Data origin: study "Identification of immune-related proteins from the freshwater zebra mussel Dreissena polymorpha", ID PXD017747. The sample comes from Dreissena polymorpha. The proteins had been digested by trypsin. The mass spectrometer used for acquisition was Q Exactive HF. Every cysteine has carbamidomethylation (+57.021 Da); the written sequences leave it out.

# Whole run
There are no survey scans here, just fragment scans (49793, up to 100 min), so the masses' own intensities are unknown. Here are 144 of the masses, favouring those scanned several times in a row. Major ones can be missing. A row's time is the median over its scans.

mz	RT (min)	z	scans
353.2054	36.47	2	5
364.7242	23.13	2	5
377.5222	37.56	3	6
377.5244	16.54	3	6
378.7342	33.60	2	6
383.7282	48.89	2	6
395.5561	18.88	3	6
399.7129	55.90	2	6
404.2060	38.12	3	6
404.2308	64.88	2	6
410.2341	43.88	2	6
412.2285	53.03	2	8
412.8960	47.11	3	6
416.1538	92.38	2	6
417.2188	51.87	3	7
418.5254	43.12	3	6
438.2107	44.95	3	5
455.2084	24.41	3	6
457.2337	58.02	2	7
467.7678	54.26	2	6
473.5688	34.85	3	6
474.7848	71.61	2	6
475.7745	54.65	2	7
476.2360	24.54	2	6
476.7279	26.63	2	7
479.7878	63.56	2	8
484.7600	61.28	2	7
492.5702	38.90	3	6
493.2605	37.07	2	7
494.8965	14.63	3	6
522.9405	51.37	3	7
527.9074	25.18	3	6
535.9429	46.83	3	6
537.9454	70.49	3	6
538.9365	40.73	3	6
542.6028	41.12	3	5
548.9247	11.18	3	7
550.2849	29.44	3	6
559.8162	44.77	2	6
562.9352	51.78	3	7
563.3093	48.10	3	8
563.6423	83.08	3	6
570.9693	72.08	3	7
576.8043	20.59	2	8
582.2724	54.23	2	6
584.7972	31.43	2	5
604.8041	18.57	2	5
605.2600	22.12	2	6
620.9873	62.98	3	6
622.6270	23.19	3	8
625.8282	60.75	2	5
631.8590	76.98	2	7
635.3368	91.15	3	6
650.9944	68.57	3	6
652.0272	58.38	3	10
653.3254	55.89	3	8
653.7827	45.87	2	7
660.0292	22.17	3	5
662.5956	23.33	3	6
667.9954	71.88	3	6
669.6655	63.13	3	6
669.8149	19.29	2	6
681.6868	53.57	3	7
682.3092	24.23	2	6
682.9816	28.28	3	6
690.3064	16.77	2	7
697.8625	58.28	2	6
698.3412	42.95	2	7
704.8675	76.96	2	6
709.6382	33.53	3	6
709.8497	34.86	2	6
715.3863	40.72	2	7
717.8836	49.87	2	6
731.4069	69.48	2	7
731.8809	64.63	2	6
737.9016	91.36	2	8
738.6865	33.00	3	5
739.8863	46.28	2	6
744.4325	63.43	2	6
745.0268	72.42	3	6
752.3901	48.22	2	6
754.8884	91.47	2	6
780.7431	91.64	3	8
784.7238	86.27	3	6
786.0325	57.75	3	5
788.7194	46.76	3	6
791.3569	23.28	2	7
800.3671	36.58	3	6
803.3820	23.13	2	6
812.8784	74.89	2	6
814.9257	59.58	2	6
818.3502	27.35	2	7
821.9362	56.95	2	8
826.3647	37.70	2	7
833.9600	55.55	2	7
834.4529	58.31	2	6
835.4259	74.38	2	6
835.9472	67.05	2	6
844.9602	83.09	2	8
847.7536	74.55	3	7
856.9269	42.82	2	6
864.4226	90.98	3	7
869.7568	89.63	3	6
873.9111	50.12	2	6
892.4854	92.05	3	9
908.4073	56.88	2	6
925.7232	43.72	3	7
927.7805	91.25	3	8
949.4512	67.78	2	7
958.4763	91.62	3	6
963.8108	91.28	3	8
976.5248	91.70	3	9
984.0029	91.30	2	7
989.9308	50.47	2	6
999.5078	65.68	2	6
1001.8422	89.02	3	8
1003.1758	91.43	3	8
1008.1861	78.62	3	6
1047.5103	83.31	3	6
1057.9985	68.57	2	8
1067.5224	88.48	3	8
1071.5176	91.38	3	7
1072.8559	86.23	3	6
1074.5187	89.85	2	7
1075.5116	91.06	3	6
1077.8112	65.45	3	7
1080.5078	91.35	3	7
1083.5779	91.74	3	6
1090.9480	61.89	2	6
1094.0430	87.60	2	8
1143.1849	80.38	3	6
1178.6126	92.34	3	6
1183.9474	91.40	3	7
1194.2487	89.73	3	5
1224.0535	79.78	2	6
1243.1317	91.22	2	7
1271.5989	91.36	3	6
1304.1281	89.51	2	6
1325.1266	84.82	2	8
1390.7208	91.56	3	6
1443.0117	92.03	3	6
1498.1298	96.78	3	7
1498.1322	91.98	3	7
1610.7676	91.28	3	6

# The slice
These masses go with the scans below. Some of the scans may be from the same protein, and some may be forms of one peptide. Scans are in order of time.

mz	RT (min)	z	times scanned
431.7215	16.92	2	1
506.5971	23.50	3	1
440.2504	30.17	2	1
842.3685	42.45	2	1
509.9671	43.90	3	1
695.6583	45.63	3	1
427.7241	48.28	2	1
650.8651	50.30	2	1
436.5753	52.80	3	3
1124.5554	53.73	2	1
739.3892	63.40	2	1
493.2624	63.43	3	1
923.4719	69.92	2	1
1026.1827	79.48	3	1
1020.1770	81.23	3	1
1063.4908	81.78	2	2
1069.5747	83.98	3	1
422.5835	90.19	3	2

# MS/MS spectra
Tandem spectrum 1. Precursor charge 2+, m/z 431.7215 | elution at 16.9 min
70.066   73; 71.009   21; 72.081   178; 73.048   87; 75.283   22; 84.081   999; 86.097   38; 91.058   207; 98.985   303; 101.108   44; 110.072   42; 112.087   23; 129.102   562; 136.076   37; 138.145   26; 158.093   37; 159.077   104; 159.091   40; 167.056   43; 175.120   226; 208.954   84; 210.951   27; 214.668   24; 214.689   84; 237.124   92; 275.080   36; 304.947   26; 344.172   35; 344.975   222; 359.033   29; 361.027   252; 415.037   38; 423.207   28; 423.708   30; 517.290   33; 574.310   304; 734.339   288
Best match: KCGGVWR (98%)
Source protein: WSC domain-containing protein (DPMN_146492, A0A9D4FAE9)
Fragment matches: 72.081 -> imm. V, 84.081 -> imm. K-NH3, 101.108 -> a1+, 112.087 -> imm. R-NH3, 158.093 -> y1-NH3+, 159.091 -> imm. W, 175.120 -> y1+, 275.080 -> internal CGG, 344.172 -> y2-NH3+, 423.207 -> precursor-NH3++, 423.708 -> precursor-NH3++ 13C, 517.290 -> y4+, 574.310 -> y5+, 734.339 -> y6+

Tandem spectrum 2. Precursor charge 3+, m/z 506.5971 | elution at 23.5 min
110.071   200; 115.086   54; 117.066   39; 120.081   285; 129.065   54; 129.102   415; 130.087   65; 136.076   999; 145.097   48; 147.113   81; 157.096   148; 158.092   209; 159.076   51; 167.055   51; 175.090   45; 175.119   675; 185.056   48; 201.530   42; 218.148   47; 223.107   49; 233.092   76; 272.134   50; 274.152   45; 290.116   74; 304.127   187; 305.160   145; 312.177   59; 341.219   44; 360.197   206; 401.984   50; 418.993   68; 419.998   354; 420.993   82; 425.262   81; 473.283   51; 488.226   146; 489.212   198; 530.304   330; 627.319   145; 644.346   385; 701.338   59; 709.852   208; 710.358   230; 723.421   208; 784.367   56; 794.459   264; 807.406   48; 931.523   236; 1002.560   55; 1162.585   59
Best match: VGAQCAHAAVQLHR (99%)
Source protein: peptidyl-tRNA hydrolase (DPMN_021126, A0A9D4SBK1)
Fragment matches: 110.071 -> imm. H, 129.102 -> a2+, 157.096 -> b2+, 158.092 -> y1-NH3+, 175.119 -> y1+, 312.177 -> y2+, 341.219 -> internal VQL, 425.262 -> y3+, 701.338 -> y13-NH3++, 709.852 -> y13++, 710.358 -> y13++ 13C, 723.421 -> y6+, 794.459 -> y7+, 931.523 -> y8+, 1002.560 -> y9+, 1162.585 -> y10+

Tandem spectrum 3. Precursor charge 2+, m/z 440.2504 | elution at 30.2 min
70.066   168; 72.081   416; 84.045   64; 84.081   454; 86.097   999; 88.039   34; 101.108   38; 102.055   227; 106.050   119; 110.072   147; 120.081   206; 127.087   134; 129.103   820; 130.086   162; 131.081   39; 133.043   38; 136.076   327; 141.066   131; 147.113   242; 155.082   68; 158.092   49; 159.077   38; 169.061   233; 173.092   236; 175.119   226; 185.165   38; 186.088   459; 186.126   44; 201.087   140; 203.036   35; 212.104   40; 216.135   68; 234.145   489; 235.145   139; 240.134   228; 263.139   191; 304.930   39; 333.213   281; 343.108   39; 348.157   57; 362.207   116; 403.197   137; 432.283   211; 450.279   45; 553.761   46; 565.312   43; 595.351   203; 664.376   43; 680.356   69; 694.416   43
Best match: ANVYVVSK (99%)
Source protein: Uncharacterized protein (DPMN_098192, A0A9D4LBL9)
Fragment matches: 72.081 -> imm. V, 84.081 -> imm. K-NH3, 101.108 -> imm. K, 129.103 -> y1-H2O+, 130.086 -> y1-NH3+, 136.076 -> imm. Y, 147.113 -> y1+, 158.092 -> a2+, 169.061 -> b2-NH3+, 186.088 -> b2+, 216.135 -> y2-H2O+, 234.145 -> y2+, 333.213 -> y3+, 362.207 -> internal VYV, 432.283 -> y4+, 595.351 -> y5+, 694.416 -> y6+

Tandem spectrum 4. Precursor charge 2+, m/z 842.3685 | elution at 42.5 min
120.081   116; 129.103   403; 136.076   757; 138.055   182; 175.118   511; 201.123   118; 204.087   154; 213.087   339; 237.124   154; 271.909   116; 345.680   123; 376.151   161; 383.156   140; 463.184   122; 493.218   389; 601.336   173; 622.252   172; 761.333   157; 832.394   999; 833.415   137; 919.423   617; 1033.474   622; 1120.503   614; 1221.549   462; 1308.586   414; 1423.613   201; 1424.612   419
Best match: YPDSTSNSPLECASR (99%)
Source protein: WSC domain-containing protein (DPMN_146492, A0A9D4FAE9)
Fragment matches: 136.076 -> imm. Y, 175.118 -> y1+, 213.087 -> internal PD, 376.151 -> b3+, 463.184 -> b4+, 493.218 -> y4+, 622.252 -> y5+, 832.394 -> y7+, 919.423 -> y8+, 1033.474 -> y9+, 1120.503 -> y10+, 1221.549 -> y11+, 1308.586 -> y12+, 1423.613 -> y13+

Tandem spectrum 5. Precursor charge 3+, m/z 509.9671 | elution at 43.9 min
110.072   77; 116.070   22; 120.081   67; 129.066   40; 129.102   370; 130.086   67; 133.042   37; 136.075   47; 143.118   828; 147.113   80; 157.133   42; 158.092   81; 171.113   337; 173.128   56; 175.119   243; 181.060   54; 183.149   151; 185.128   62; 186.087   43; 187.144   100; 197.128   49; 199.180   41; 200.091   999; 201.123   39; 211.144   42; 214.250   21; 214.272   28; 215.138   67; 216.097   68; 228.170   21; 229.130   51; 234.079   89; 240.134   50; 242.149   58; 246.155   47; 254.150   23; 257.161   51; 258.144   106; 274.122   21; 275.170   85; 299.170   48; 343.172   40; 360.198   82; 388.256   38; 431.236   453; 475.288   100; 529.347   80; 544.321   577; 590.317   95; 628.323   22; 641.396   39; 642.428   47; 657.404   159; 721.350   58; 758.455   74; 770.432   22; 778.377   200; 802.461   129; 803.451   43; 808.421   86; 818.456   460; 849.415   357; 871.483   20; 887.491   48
Best match: VKTLAQETIIANAR (99%)
Source protein: Glucosamine-6-phosphate isomerase (DPMN_115620, A0A9D4QTI7)
Fragment matches: 158.092 -> y1-NH3+, 175.119 -> y1+, 211.144 -> b2-NH3+, 228.170 -> b2+, 229.130 -> y2-NH3+, 246.155 -> y2+, 299.170 -> internal IAN, 343.172 -> y3-NH3+, 360.198 -> y3+, 431.236 -> y4+, 544.321 -> y5+, 641.396 -> b6+, 657.404 -> y6+, 758.455 -> y7+, 770.432 -> b7+, 871.483 -> b8+, 887.491 -> y8+

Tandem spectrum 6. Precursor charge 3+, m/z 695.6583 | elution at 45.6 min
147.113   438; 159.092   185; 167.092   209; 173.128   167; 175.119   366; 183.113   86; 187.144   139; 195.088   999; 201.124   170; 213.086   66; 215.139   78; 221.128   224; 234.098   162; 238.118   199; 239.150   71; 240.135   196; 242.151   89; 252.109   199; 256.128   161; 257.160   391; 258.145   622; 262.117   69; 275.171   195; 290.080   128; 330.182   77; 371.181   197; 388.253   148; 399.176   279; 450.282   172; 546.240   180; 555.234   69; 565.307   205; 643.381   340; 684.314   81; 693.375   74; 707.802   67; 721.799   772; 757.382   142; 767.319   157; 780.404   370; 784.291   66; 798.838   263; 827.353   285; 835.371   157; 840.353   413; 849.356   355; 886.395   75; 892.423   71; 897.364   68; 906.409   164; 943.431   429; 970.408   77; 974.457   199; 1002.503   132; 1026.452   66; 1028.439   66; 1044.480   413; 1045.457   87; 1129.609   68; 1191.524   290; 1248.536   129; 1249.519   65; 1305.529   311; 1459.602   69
Best match: HGGFFSCTDRYNPGTLQK (99%)
Source protein: alpha-L-fucosidase (DPMN_150076, A0A9D4J5Y6)
Fragment matches: 147.113 -> y1+, 167.092 -> a2+, 187.144 -> internal TL-CO, 195.088 -> b2+, 215.139 -> internal TL, 234.098 -> b3-H2O+, 238.118 -> internal PGT-H2O, 242.151 -> internal LQ, 252.109 -> b3+, 256.128 -> internal PGT, 257.160 -> y2-H2O+, 258.145 -> y2-NH3+, 262.117 -> internal GGF, 275.171 -> y2+, 371.181 -> a4+, 388.253 -> y3+, 399.176 -> b4+, 546.240 -> b5+, 643.381 -> y6+, 721.799 -> b12++, 798.838 -> b14++, 840.353 -> b15-H2O++, 849.356 -> b15++, 974.457 -> y17++

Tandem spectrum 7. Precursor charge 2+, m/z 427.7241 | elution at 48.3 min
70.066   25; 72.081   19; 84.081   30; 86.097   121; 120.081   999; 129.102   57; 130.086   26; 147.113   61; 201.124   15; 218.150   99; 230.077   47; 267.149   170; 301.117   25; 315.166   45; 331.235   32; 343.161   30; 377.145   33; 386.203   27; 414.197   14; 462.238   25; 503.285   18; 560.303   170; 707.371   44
Best match: FFGGDIAK (99%)
Source protein: Glucosamine-6-phosphate isomerase (DPMN_115620, A0A9D4QTI7)
Fragment matches: 84.081 -> imm. K-NH3, 86.097 -> imm. L/I, 120.081 -> imm. F, 129.102 -> y1-H2O+, 130.086 -> y1-NH3+, 147.113 -> y1+, 201.124 -> y2-NH3+, 218.150 -> y2+, 230.077 -> internal GGD, 267.149 -> a2+, 331.235 -> y3+, 343.161 -> internal GGDI, 377.145 -> internal FGGD, 503.285 -> y5+, 560.303 -> y6+, 707.371 -> y7+

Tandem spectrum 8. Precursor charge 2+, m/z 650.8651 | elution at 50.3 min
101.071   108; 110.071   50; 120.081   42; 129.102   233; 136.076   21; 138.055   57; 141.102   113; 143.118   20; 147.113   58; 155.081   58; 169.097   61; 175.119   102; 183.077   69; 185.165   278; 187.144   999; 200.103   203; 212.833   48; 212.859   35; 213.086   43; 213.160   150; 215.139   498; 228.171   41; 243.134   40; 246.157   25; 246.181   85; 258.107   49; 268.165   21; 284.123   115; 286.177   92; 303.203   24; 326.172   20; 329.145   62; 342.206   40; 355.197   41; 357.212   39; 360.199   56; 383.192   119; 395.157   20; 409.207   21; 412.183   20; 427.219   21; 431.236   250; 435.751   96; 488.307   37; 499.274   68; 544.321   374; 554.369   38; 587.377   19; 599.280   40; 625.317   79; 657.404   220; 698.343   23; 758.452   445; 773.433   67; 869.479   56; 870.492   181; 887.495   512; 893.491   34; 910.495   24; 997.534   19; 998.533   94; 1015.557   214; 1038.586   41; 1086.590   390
Relative to scan 5, this peptide measures about 227.16 Da lighter. Recurring here: scan 5's y1+, y2+, y3+, y4+, y5+, y6+, y7+ and y8+.
Best match: TLAQETIIANAR (99%)
Source protein: Glucosamine-6-phosphate isomerase (DPMN_115620, A0A9D4QTI7)
Fragment matches: 101.071 -> imm. Q, 175.119 -> y1+, 187.144 -> a2+, 200.103 -> internal AQ, 215.139 -> b2+, 246.157 -> y2+, 258.107 -> internal QE, 268.165 -> b3-H2O+, 286.177 -> b3+, 329.145 -> internal AQE, 360.199 -> y3+, 431.236 -> y4+, 499.274 -> y9-H2O++, 544.321 -> y5+, 657.404 -> y6+, 758.452 -> y7+, 869.479 -> y8-H2O+, 870.492 -> b8+, 887.495 -> y8+, 997.534 -> y9-H2O+, 998.533 -> y9-NH3+, 1015.557 -> y9+, 1086.590 -> y10+
Probable second peptide in the scan: VIVKNPDGSPAPGEVIEVK, 3+, precursor 650.03. Ions: 147.113 -> y1+, 213.160 -> b2+, 246.181 -> y2+, 488.307 -> y4+, 554.369 -> b5+, 587.377 -> y5+, 910.495 -> b9+, 1038.586 -> y10+

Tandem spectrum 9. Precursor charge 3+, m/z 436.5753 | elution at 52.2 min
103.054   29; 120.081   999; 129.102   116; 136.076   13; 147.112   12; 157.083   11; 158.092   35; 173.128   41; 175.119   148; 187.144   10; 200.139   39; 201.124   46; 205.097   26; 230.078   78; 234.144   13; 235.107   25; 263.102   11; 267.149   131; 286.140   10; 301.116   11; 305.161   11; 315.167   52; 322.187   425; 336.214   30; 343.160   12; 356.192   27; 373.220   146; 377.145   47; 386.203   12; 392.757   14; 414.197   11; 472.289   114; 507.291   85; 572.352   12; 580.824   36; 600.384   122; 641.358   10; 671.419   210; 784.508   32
Relative to scan 7, the neutral mass is about 453.27 Da heavier. Shifted by that mass: scan 7's y1+ to 600.384 (y5+ here), y2+ to 671.419 (y6+ here), y3+ to 784.508 (y7+ here).
Best match: FFGGDIAKVPTR (99%)
Source protein: Glucosamine-6-phosphate isomerase (DPMN_115620, A0A9D4QTI7)
Fragment matches: 120.081 -> imm. F, 158.092 -> y1-NH3+, 175.119 -> y1+, 200.139 -> internal AK, 205.097 -> internal FG, 230.078 -> internal GGD, 267.149 -> a2+, 286.140 -> internal GDI, 336.214 -> y6++, 343.160 -> internal GGDI, 356.192 -> y3-NH3+, 373.220 -> y3+, 377.145 -> internal FGGD, 392.757 -> y7++, 472.289 -> y4+, 507.291 -> y10++, 580.824 -> y11++, 600.384 -> y5+, 671.419 -> y6+, 784.508 -> y7+

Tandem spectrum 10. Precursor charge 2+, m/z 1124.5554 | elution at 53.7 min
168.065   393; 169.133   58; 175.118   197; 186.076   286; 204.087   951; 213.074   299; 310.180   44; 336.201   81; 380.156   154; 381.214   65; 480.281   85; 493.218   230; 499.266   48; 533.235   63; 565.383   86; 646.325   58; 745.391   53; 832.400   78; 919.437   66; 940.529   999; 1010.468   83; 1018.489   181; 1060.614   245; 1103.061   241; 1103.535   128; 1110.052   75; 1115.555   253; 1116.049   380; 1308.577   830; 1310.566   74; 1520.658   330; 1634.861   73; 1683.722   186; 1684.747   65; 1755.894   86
Relative to scan 4, this peptide measures about 564.37 Da heavier. Recurring here: that scan's y1+, y4+, y7+, y8+ and y12+. Moved by the same mass: that scan's b3+ to 940.529 (b8+ here).
Best match: VLPVRYPDSTSNSPLECASR (90%)
Source protein: WSC domain-containing protein (DPMN_146492, A0A9D4FAE9)
Fragment matches: 175.118 -> y1+, 493.218 -> y4+, 565.383 -> b5+, 832.400 -> y7+, 919.437 -> y8+, 940.529 -> b8+, 1018.489 -> y18++, 1115.555 -> precursor-H2O++, 1116.049 -> precursor-NH3++, 1308.577 -> y12+, 1520.658 -> y14+, 1683.722 -> y15+, 1755.894 -> b16+

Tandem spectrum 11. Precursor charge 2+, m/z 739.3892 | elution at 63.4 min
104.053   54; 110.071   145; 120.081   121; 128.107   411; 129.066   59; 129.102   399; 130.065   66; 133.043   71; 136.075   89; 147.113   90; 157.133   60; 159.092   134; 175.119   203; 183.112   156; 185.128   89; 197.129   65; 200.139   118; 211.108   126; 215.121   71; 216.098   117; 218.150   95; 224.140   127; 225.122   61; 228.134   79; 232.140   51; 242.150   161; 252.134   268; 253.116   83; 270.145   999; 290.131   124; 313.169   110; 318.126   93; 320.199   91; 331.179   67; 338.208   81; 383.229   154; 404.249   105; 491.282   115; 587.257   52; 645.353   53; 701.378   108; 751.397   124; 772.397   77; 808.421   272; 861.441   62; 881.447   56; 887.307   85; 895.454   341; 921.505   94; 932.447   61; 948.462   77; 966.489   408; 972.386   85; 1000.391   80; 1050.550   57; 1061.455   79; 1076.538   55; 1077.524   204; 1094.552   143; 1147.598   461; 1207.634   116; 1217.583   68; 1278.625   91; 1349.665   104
Best match: KAMPELYELVER (99%)
Source protein: alpha-L-fucosidase (DPMN_150076, A0A9D4J5Y6)
Fragment matches: 104.053 -> imm. M, 136.075 -> imm. Y, 175.119 -> y1+, 183.112 -> b2-NH3+, 200.139 -> b2+, 313.169 -> b3-H2O+, 331.179 -> b3+, 645.353 -> y5+, 808.421 -> y6+, 921.505 -> y7+, 1050.550 -> y8+, 1147.598 -> y9+, 1278.625 -> y10+, 1349.665 -> y11+

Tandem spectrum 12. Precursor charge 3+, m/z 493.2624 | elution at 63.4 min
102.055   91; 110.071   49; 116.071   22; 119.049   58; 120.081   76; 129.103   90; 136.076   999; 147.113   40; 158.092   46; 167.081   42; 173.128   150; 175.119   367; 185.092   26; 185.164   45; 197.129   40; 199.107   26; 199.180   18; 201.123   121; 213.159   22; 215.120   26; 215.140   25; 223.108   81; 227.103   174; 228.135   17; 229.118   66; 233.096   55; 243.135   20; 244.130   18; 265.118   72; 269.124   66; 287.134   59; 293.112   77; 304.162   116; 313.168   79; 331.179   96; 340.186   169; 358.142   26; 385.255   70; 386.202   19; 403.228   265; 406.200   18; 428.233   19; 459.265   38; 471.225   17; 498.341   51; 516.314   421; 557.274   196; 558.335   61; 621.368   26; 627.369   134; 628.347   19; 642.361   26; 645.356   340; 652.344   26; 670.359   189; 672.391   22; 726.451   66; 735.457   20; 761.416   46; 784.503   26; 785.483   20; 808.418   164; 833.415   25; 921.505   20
Same neutral mass as scan 11, at another charge and at about the same time. Recurring here: scan 11's b3+, y1+, y5+, y6+ and y7+.
Best match: KAMPELYELVER (99%)
Source protein: alpha-L-fucosidase (DPMN_150076, A0A9D4J5Y6)
Fragment matches: 102.055 -> imm. E, 136.076 -> imm. Y, 158.092 -> y1-NH3+, 175.119 -> y1+, 185.164 -> internal LV-CO, 199.107 -> internal PE-CO, 201.123 -> internal VE-CO, 213.159 -> internal LV, 215.140 -> internal EL-CO, 227.103 -> internal PE, 229.118 -> internal VE, 243.135 -> internal EL, 265.118 -> internal YE-CO, 287.134 -> y2-NH3+, 293.112 -> internal YE, 304.162 -> y2+, 313.168 -> b3-H2O+, 331.179 -> b3+, 340.186 -> internal PEL, 358.142 -> internal MPE, 386.202 -> y3-NH3+, 403.228 -> y3+, 406.200 -> internal ELY, 428.233 -> b4+, 471.225 -> internal MPEL, 516.314 -> y4+, 557.274 -> b5+, 642.361 -> a6+, 645.356 -> y5+, 670.359 -> b6+, 808.418 -> y6+, 833.415 -> b7+, 921.505 -> y7+

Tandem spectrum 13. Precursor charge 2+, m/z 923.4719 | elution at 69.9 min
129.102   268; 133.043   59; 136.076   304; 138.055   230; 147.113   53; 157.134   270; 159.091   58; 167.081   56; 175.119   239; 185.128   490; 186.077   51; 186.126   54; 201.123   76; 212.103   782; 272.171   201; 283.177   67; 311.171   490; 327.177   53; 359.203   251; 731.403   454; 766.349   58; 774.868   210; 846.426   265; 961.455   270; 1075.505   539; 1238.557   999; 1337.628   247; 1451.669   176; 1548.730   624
Best match: ALLPNVYNDDGTTLSPR (99%)
Source protein: adenosine deaminase (DPMN_014480, A0A9D4S2R8)
Fragment matches: 136.076 -> imm. Y, 157.134 -> a2+, 175.119 -> y1+, 185.128 -> b2+, 201.123 -> internal LS, 212.103 -> internal PN, 272.171 -> y2+, 311.171 -> internal PNV, 359.203 -> y3+, 731.403 -> y7+, 766.349 -> y14-NH3++, 774.868 -> y14++, 846.426 -> y8+, 961.455 -> y9+, 1075.505 -> y10+, 1238.557 -> y11+, 1337.628 -> y12+, 1451.669 -> y13+, 1548.730 -> y14+

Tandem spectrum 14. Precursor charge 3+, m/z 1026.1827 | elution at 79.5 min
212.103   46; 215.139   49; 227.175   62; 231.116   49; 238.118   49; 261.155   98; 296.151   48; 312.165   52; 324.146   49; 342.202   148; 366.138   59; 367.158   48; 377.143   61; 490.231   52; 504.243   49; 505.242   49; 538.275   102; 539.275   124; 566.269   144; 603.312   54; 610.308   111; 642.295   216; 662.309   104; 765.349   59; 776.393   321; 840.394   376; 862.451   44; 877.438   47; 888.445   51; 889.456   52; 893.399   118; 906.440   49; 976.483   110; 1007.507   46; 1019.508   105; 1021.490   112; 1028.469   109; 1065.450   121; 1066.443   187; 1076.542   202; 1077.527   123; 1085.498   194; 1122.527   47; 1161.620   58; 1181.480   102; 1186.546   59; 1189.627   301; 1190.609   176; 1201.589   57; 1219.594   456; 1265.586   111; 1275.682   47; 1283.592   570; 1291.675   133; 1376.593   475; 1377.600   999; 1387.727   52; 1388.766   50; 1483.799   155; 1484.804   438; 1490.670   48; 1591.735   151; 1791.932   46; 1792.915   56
Best match: ILDFNPGPDKYFTLGLPTGSTPM(+15.99)GTYQK isolated at M+2 (85%)
Source protein: Glucosamine-6-phosphate isomerase (DPMN_115620, A0A9D4QTI7)
Fragment matches: 227.175 -> b2+, 342.202 -> b3+, 367.158 -> internal PGPD, 377.143 -> internal DFN, 490.231 -> internal LDFN, 504.243 -> internal PDKY, 505.242 -> internal PDKY 13C, 539.275 -> y4+, 603.312 -> b5+, 642.295 -> y12++, 776.393 -> y7-CH4SO+, 840.394 -> y7+, 877.438 -> y8-CH4SO+, 1019.508 -> precursor-H2O+++, 1021.490 -> y10-CH4SO+, 1028.469 -> y9+, 1085.498 -> y10+, 1186.546 -> y11+, 1219.594 -> y12-CH4SO+, 1265.586 -> y12-H2O+, 1283.592 -> y12+, 1791.932 -> b16+

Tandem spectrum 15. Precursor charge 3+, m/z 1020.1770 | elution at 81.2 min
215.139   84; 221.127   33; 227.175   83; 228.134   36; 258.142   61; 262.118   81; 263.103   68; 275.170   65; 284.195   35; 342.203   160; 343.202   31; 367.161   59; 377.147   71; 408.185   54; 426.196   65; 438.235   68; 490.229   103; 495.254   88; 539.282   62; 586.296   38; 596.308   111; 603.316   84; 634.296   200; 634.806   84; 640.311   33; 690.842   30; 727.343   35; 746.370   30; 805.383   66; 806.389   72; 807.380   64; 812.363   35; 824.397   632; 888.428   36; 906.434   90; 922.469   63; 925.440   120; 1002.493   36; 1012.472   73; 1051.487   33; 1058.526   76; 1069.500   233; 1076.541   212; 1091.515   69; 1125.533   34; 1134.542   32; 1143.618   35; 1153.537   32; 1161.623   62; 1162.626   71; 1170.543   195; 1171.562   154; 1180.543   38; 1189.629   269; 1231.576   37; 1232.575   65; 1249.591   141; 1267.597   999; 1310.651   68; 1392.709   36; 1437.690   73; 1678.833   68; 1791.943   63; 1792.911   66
Best match: ILDFNPGPDKYFTLGLPTGSTPMGTYQK (99%)
Source protein: Glucosamine-6-phosphate isomerase (DPMN_115620, A0A9D4QTI7)
Fragment matches: 215.139 -> internal TL, 227.175 -> b2+, 258.142 -> y2-NH3+, 262.118 -> internal FN, 263.103 -> internal DF, 275.170 -> y2+, 284.195 -> internal LGL, 342.203 -> b3+, 367.161 -> internal PGPD, 377.147 -> internal DFN, 438.235 -> y3+, 490.229 -> internal LDFN, 495.254 -> internal PGPDK, 539.282 -> y4+, 586.296 -> b5-NH3+, 596.308 -> y5+, 603.316 -> b5+, 634.296 -> y12++, 690.842 -> y13++, 727.343 -> y6+, 746.370 -> b13-NH3++, 806.389 -> y7-H2O+, 807.380 -> y7-NH3+, 824.397 -> y7+, 925.440 -> y8+, 1012.472 -> y9+, 1051.487 -> y10-H2O+, 1058.526 -> b20-H2O++, 1069.500 -> y10+, 1153.537 -> y11-NH3+, 1170.543 -> y11+, 1171.562 -> y22-NH3++, 1249.591 -> y12-H2O+, 1267.597 -> y12+, 1437.690 -> y14+, 1678.833 -> b15+, 1791.943 -> b16+

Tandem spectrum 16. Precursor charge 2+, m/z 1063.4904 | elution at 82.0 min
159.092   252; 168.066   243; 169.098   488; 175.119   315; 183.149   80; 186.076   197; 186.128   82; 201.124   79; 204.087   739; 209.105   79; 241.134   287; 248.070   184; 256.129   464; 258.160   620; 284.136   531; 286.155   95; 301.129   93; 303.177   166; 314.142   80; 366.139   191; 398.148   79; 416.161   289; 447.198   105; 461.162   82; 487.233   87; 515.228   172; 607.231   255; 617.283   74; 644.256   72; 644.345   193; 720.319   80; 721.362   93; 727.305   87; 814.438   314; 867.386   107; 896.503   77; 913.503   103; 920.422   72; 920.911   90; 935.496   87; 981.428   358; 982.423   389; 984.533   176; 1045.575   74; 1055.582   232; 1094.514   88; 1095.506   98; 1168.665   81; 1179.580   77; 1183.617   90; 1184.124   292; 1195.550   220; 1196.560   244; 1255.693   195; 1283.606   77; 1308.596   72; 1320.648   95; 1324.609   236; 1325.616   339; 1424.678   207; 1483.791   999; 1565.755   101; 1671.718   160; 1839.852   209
Best match: unassigned
A peptide near this m/z would explain some peaks: WVPASCVETINFLCYHAG, 2+, precursor 1062.49. Ions: 284.136 -> y3+, 286.155 -> b2+, 447.198 -> y4+, 607.231 -> y5+, 867.386 -> y7+, 981.428 -> y8+, 1094.514 -> y9+, 1195.550 -> y10+

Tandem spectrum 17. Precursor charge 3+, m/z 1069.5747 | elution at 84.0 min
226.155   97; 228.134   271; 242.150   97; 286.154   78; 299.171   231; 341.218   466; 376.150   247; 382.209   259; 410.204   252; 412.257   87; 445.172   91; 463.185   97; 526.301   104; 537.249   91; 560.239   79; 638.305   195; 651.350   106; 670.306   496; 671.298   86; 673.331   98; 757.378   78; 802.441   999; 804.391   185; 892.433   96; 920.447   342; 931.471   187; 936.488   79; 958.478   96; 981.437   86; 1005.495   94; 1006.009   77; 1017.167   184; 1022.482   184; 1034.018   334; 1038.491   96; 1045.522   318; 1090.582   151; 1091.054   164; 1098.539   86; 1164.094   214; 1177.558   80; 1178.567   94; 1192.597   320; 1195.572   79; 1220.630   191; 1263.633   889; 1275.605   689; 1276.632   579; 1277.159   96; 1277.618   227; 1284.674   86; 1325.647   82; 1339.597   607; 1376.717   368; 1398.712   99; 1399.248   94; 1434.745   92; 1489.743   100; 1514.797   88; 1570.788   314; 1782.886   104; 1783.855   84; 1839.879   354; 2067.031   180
Best match: IVQAGGIQLFLGGIGPDGHIAFNEPGSSLVSR (99%)
Source protein: Glucosamine-6-phosphate isomerase (DPMN_115620, A0A9D4QTI7)
Fragment matches: 228.134 -> internal VQ, 242.150 -> internal IQ, 299.171 -> internal VQA, 341.218 -> b3+, 412.257 -> b4+, 526.301 -> b6+, 757.378 -> y14++, 802.441 -> y8+, 920.447 -> y18++, 931.471 -> y9+, 1005.495 -> y20++, 1034.018 -> y21++, 1045.522 -> y10+, 1164.094 -> y23++, 1192.597 -> y11+, 1220.630 -> y24++, 1263.633 -> y12+, 1284.674 -> y25++, 1376.717 -> y13+, 1570.788 -> y15+, 1782.886 -> y17+, 1839.879 -> y18+, 2067.031 -> y21+

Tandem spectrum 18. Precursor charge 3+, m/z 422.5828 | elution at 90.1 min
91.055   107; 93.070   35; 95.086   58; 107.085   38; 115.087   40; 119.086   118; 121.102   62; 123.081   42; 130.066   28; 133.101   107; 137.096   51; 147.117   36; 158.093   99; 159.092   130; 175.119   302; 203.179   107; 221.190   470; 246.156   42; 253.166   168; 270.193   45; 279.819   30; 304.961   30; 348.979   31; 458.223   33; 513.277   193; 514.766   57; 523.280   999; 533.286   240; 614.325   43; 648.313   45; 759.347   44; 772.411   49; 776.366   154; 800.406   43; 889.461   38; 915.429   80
Best match: no reliable match

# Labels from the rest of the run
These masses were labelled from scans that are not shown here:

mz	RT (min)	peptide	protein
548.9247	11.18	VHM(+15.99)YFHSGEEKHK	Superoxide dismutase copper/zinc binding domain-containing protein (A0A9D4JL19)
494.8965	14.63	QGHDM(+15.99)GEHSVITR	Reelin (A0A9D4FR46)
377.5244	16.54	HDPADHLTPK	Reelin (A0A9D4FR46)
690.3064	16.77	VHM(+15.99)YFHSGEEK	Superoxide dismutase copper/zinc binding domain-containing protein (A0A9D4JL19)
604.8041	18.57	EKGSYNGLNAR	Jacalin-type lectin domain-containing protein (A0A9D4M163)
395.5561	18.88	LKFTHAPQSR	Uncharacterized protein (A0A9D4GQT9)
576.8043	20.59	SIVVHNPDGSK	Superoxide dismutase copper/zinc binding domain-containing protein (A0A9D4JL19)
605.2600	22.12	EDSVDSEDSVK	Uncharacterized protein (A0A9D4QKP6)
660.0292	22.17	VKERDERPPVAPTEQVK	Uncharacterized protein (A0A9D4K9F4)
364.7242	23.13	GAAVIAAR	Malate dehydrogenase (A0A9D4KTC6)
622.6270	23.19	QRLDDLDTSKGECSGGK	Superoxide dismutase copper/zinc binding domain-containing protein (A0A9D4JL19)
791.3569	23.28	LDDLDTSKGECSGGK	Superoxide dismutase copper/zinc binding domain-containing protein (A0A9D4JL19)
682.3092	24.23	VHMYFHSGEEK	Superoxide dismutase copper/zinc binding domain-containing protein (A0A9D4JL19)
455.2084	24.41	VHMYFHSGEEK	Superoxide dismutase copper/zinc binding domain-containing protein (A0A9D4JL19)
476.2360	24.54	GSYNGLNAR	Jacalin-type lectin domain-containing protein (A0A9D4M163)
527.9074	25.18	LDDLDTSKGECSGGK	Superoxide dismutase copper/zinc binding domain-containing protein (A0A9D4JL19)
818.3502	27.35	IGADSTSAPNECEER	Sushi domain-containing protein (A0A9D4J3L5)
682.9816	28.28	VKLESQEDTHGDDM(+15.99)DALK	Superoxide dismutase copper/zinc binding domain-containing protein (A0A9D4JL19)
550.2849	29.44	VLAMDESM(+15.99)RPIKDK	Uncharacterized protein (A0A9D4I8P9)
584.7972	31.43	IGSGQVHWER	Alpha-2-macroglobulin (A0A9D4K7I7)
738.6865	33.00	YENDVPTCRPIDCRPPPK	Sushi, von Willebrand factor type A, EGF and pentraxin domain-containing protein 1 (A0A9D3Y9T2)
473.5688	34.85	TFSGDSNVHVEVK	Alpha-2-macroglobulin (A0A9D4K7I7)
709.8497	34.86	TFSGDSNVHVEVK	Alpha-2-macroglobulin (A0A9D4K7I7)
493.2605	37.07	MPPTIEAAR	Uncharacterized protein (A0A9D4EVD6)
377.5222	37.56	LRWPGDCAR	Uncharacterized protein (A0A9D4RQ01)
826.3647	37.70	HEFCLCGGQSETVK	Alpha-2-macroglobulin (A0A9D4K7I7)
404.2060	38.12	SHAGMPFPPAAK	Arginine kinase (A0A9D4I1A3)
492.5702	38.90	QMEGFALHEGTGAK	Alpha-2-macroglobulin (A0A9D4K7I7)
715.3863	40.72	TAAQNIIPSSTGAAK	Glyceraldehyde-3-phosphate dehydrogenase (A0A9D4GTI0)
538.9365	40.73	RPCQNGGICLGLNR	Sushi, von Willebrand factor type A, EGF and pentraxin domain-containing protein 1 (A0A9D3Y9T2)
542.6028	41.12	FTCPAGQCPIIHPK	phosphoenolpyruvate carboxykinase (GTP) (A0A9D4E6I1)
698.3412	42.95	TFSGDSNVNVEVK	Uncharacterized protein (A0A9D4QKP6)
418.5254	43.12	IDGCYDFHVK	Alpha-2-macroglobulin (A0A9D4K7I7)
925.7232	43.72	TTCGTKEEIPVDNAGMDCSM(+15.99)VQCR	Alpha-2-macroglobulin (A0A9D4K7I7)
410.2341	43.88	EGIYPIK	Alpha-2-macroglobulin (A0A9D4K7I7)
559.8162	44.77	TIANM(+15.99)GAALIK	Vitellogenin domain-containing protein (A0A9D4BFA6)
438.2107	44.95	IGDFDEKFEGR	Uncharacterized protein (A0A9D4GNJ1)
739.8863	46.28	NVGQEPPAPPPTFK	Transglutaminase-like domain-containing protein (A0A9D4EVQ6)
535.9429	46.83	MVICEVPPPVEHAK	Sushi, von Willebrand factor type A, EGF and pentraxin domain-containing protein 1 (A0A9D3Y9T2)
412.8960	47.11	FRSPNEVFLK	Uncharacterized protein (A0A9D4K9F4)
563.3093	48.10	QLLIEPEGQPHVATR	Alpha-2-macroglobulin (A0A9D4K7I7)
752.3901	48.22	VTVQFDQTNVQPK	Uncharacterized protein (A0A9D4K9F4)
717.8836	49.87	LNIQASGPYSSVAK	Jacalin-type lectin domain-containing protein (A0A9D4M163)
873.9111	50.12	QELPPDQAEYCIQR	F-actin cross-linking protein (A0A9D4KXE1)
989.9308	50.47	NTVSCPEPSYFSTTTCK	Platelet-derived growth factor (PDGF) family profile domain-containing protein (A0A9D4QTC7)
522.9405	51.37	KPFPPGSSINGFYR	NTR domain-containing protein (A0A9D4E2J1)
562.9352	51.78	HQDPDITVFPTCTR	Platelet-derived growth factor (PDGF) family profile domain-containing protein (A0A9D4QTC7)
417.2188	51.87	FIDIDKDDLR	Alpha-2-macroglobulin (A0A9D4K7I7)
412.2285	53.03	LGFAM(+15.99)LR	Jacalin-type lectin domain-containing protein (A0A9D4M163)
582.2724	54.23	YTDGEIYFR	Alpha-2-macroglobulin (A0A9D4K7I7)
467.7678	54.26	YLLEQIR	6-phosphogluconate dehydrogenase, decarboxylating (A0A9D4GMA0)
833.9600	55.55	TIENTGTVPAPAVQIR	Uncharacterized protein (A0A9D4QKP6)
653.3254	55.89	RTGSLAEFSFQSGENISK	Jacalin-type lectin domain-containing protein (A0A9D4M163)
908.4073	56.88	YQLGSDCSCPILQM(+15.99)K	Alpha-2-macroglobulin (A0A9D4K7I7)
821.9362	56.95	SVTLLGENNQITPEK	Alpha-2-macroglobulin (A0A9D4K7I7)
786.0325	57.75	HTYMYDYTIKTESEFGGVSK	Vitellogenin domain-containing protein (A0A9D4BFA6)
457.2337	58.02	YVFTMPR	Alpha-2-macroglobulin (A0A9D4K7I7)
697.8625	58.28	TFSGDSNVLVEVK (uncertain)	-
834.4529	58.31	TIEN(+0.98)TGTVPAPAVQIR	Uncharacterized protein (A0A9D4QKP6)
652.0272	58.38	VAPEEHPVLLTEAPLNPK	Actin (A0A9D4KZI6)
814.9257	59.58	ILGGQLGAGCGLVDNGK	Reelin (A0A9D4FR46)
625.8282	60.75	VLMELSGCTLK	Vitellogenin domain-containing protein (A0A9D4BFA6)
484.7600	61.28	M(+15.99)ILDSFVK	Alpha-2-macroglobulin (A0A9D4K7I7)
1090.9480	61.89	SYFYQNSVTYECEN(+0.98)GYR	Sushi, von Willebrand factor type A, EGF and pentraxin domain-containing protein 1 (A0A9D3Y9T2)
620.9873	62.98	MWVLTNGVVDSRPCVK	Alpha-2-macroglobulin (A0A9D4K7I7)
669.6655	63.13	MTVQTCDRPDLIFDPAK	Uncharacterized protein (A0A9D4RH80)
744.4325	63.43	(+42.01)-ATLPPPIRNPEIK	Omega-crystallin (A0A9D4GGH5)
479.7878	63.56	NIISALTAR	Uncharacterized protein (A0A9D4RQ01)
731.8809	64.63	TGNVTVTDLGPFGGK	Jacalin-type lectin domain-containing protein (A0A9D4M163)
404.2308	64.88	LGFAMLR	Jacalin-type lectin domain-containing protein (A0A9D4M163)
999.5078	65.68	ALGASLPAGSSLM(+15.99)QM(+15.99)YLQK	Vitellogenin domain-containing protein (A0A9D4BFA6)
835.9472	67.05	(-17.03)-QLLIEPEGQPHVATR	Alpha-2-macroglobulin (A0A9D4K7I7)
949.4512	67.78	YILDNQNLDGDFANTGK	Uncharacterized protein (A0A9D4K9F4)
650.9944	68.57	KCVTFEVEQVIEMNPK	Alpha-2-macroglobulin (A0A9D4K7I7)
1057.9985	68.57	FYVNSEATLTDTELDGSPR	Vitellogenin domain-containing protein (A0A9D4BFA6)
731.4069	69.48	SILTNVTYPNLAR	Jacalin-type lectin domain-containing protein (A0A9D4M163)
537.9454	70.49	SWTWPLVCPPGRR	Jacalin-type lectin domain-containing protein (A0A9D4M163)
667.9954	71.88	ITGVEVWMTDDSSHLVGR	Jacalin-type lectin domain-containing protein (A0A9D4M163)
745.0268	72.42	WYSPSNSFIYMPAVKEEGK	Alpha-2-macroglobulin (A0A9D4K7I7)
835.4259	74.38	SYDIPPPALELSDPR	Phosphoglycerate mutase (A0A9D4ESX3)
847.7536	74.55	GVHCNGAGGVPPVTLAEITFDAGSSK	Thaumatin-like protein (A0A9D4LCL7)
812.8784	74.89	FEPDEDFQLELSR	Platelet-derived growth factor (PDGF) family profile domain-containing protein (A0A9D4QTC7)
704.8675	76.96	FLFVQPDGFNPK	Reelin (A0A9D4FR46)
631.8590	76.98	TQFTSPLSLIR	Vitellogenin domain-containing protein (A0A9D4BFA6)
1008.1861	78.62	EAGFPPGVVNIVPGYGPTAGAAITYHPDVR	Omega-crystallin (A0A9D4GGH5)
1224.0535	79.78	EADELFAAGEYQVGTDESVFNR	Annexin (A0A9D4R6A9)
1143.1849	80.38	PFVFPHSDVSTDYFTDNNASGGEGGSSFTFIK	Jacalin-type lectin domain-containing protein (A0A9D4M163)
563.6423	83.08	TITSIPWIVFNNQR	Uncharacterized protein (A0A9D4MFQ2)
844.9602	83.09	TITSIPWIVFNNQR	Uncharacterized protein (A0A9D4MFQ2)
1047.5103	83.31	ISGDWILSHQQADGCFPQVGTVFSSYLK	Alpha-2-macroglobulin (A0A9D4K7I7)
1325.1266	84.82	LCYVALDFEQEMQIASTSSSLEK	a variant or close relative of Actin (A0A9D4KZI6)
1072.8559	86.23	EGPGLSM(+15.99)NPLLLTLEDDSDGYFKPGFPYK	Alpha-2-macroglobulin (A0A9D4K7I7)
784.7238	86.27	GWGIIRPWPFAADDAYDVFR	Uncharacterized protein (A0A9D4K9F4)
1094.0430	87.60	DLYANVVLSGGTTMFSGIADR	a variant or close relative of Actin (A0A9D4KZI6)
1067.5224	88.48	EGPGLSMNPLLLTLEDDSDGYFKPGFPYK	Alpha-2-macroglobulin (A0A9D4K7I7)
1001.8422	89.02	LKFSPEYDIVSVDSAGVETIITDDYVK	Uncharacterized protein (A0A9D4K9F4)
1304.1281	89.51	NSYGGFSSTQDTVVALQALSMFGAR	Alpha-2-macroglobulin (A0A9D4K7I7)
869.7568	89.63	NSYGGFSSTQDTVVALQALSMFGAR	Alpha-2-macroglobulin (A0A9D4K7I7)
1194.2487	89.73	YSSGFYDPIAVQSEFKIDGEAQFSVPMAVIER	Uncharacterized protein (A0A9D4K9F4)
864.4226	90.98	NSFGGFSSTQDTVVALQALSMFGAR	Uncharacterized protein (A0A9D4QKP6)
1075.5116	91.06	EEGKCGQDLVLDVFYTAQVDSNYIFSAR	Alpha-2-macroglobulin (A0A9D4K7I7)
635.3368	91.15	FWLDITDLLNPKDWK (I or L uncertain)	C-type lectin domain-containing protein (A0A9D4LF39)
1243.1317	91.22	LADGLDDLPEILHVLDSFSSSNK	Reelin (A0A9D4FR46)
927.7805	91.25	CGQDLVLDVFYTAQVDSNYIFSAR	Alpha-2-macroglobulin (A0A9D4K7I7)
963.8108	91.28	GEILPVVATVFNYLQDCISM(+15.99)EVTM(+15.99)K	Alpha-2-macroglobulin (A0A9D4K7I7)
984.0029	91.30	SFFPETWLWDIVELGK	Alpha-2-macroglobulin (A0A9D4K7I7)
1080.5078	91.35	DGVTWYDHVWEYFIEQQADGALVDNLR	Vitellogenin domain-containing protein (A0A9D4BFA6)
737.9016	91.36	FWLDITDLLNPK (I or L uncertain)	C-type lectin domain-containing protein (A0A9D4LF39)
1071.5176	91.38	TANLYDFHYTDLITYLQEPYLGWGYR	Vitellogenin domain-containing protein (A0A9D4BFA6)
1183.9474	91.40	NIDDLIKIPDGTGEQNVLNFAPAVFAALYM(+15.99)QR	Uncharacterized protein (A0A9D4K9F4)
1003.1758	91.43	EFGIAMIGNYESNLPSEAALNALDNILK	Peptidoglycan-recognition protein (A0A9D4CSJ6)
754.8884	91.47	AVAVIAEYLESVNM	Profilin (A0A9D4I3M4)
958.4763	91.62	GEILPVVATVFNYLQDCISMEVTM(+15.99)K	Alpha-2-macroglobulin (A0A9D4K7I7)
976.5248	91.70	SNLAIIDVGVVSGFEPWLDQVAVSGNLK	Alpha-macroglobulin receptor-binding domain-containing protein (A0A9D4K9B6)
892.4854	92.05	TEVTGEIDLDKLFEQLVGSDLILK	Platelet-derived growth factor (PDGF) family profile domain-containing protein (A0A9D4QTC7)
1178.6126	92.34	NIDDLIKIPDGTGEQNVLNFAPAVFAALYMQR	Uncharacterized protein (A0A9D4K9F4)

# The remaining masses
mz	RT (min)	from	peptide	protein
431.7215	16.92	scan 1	KCGGVWR	WSC domain-containing protein (A0A9D4FAE9)
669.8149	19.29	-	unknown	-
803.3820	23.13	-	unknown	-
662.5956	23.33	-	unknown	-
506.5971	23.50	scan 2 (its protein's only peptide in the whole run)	VGAQCAHAAVQLHR	peptidyl-tRNA hydrolase (A0A9D4SBK1) (rests on one peptide)
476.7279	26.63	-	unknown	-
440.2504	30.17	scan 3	ANVYVVSK	Uncharacterized protein (A0A9D4LBL9)
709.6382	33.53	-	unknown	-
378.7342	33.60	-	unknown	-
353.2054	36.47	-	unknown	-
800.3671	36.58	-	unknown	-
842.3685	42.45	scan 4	YPDSTSNSPLECASR	WSC domain-containing protein (A0A9D4FAE9)
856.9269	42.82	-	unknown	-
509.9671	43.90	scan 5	VKTLAQETIIANAR	Glucosamine-6-phosphate isomerase (A0A9D4QTI7)
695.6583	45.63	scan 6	HGGFFSCTDRYNPGTLQK	alpha-L-fucosidase (A0A9D4J5Y6)
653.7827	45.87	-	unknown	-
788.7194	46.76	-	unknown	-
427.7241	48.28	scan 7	FFGGDIAK	Glucosamine-6-phosphate isomerase (A0A9D4QTI7)
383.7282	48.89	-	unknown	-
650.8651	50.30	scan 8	TLAQETIIANAR	Glucosamine-6-phosphate isomerase (A0A9D4QTI7)
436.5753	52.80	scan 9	FFGGDIAKVPTR	Glucosamine-6-phosphate isomerase (A0A9D4QTI7)
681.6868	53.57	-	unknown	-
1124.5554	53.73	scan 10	VLPVRYPDSTSNSPLECASR	WSC domain-containing protein (A0A9D4FAE9)
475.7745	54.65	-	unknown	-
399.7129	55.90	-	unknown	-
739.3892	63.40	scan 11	KAMPELYELVER	alpha-L-fucosidase (A0A9D4J5Y6)
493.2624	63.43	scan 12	KAMPELYELVER	alpha-L-fucosidase (A0A9D4J5Y6)
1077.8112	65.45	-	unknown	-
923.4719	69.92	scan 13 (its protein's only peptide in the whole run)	ALLPNVYNDDGTTLSPR	adenosine deaminase (A0A9D4S2R8) (rests on one peptide)
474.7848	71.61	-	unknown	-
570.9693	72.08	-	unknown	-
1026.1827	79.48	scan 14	ILDFNPGPDKYFTLGLPTGSTPM(+15.99)GTYQK isolated at M+2	Glucosamine-6-phosphate isomerase (A0A9D4QTI7)
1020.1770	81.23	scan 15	ILDFNPGPDKYFTLGLPTGSTPMGTYQK	Glucosamine-6-phosphate isomerase (A0A9D4QTI7)
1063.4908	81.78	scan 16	unknown	-
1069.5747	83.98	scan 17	IVQAGGIQLFLGGIGPDGHIAFNEPGSSLVSR	Glucosamine-6-phosphate isomerase (A0A9D4QTI7)
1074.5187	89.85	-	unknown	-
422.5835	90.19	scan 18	unknown	-
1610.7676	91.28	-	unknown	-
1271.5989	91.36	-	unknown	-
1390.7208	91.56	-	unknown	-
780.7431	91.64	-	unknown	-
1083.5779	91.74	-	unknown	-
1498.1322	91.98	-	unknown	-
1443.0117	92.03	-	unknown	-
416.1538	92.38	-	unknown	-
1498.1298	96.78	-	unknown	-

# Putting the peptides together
- Scans 1, 4 and 10: 3 peptides of WSC domain-containing protein (DPMN_146492, A0A9D4FAE9). These scans cover residues 69-88 and 130-136 of its 232 residues.
- Scans 5, 7, 8, 9, 14, 15 and 17: 6 peptides of Glucosamine-6-phosphate isomerase (DPMN_115620, A0A9D4QTI7). These scans cover residues 24-51, 125-156 and 159-184 of its 270 residues.
- Scans 6, 11 and 12: 2 peptides of alpha-L-fucosidase (DPMN_150076, A0A9D4J5Y6). These scans cover residues 181-192 and 243-260 of its 454 residues.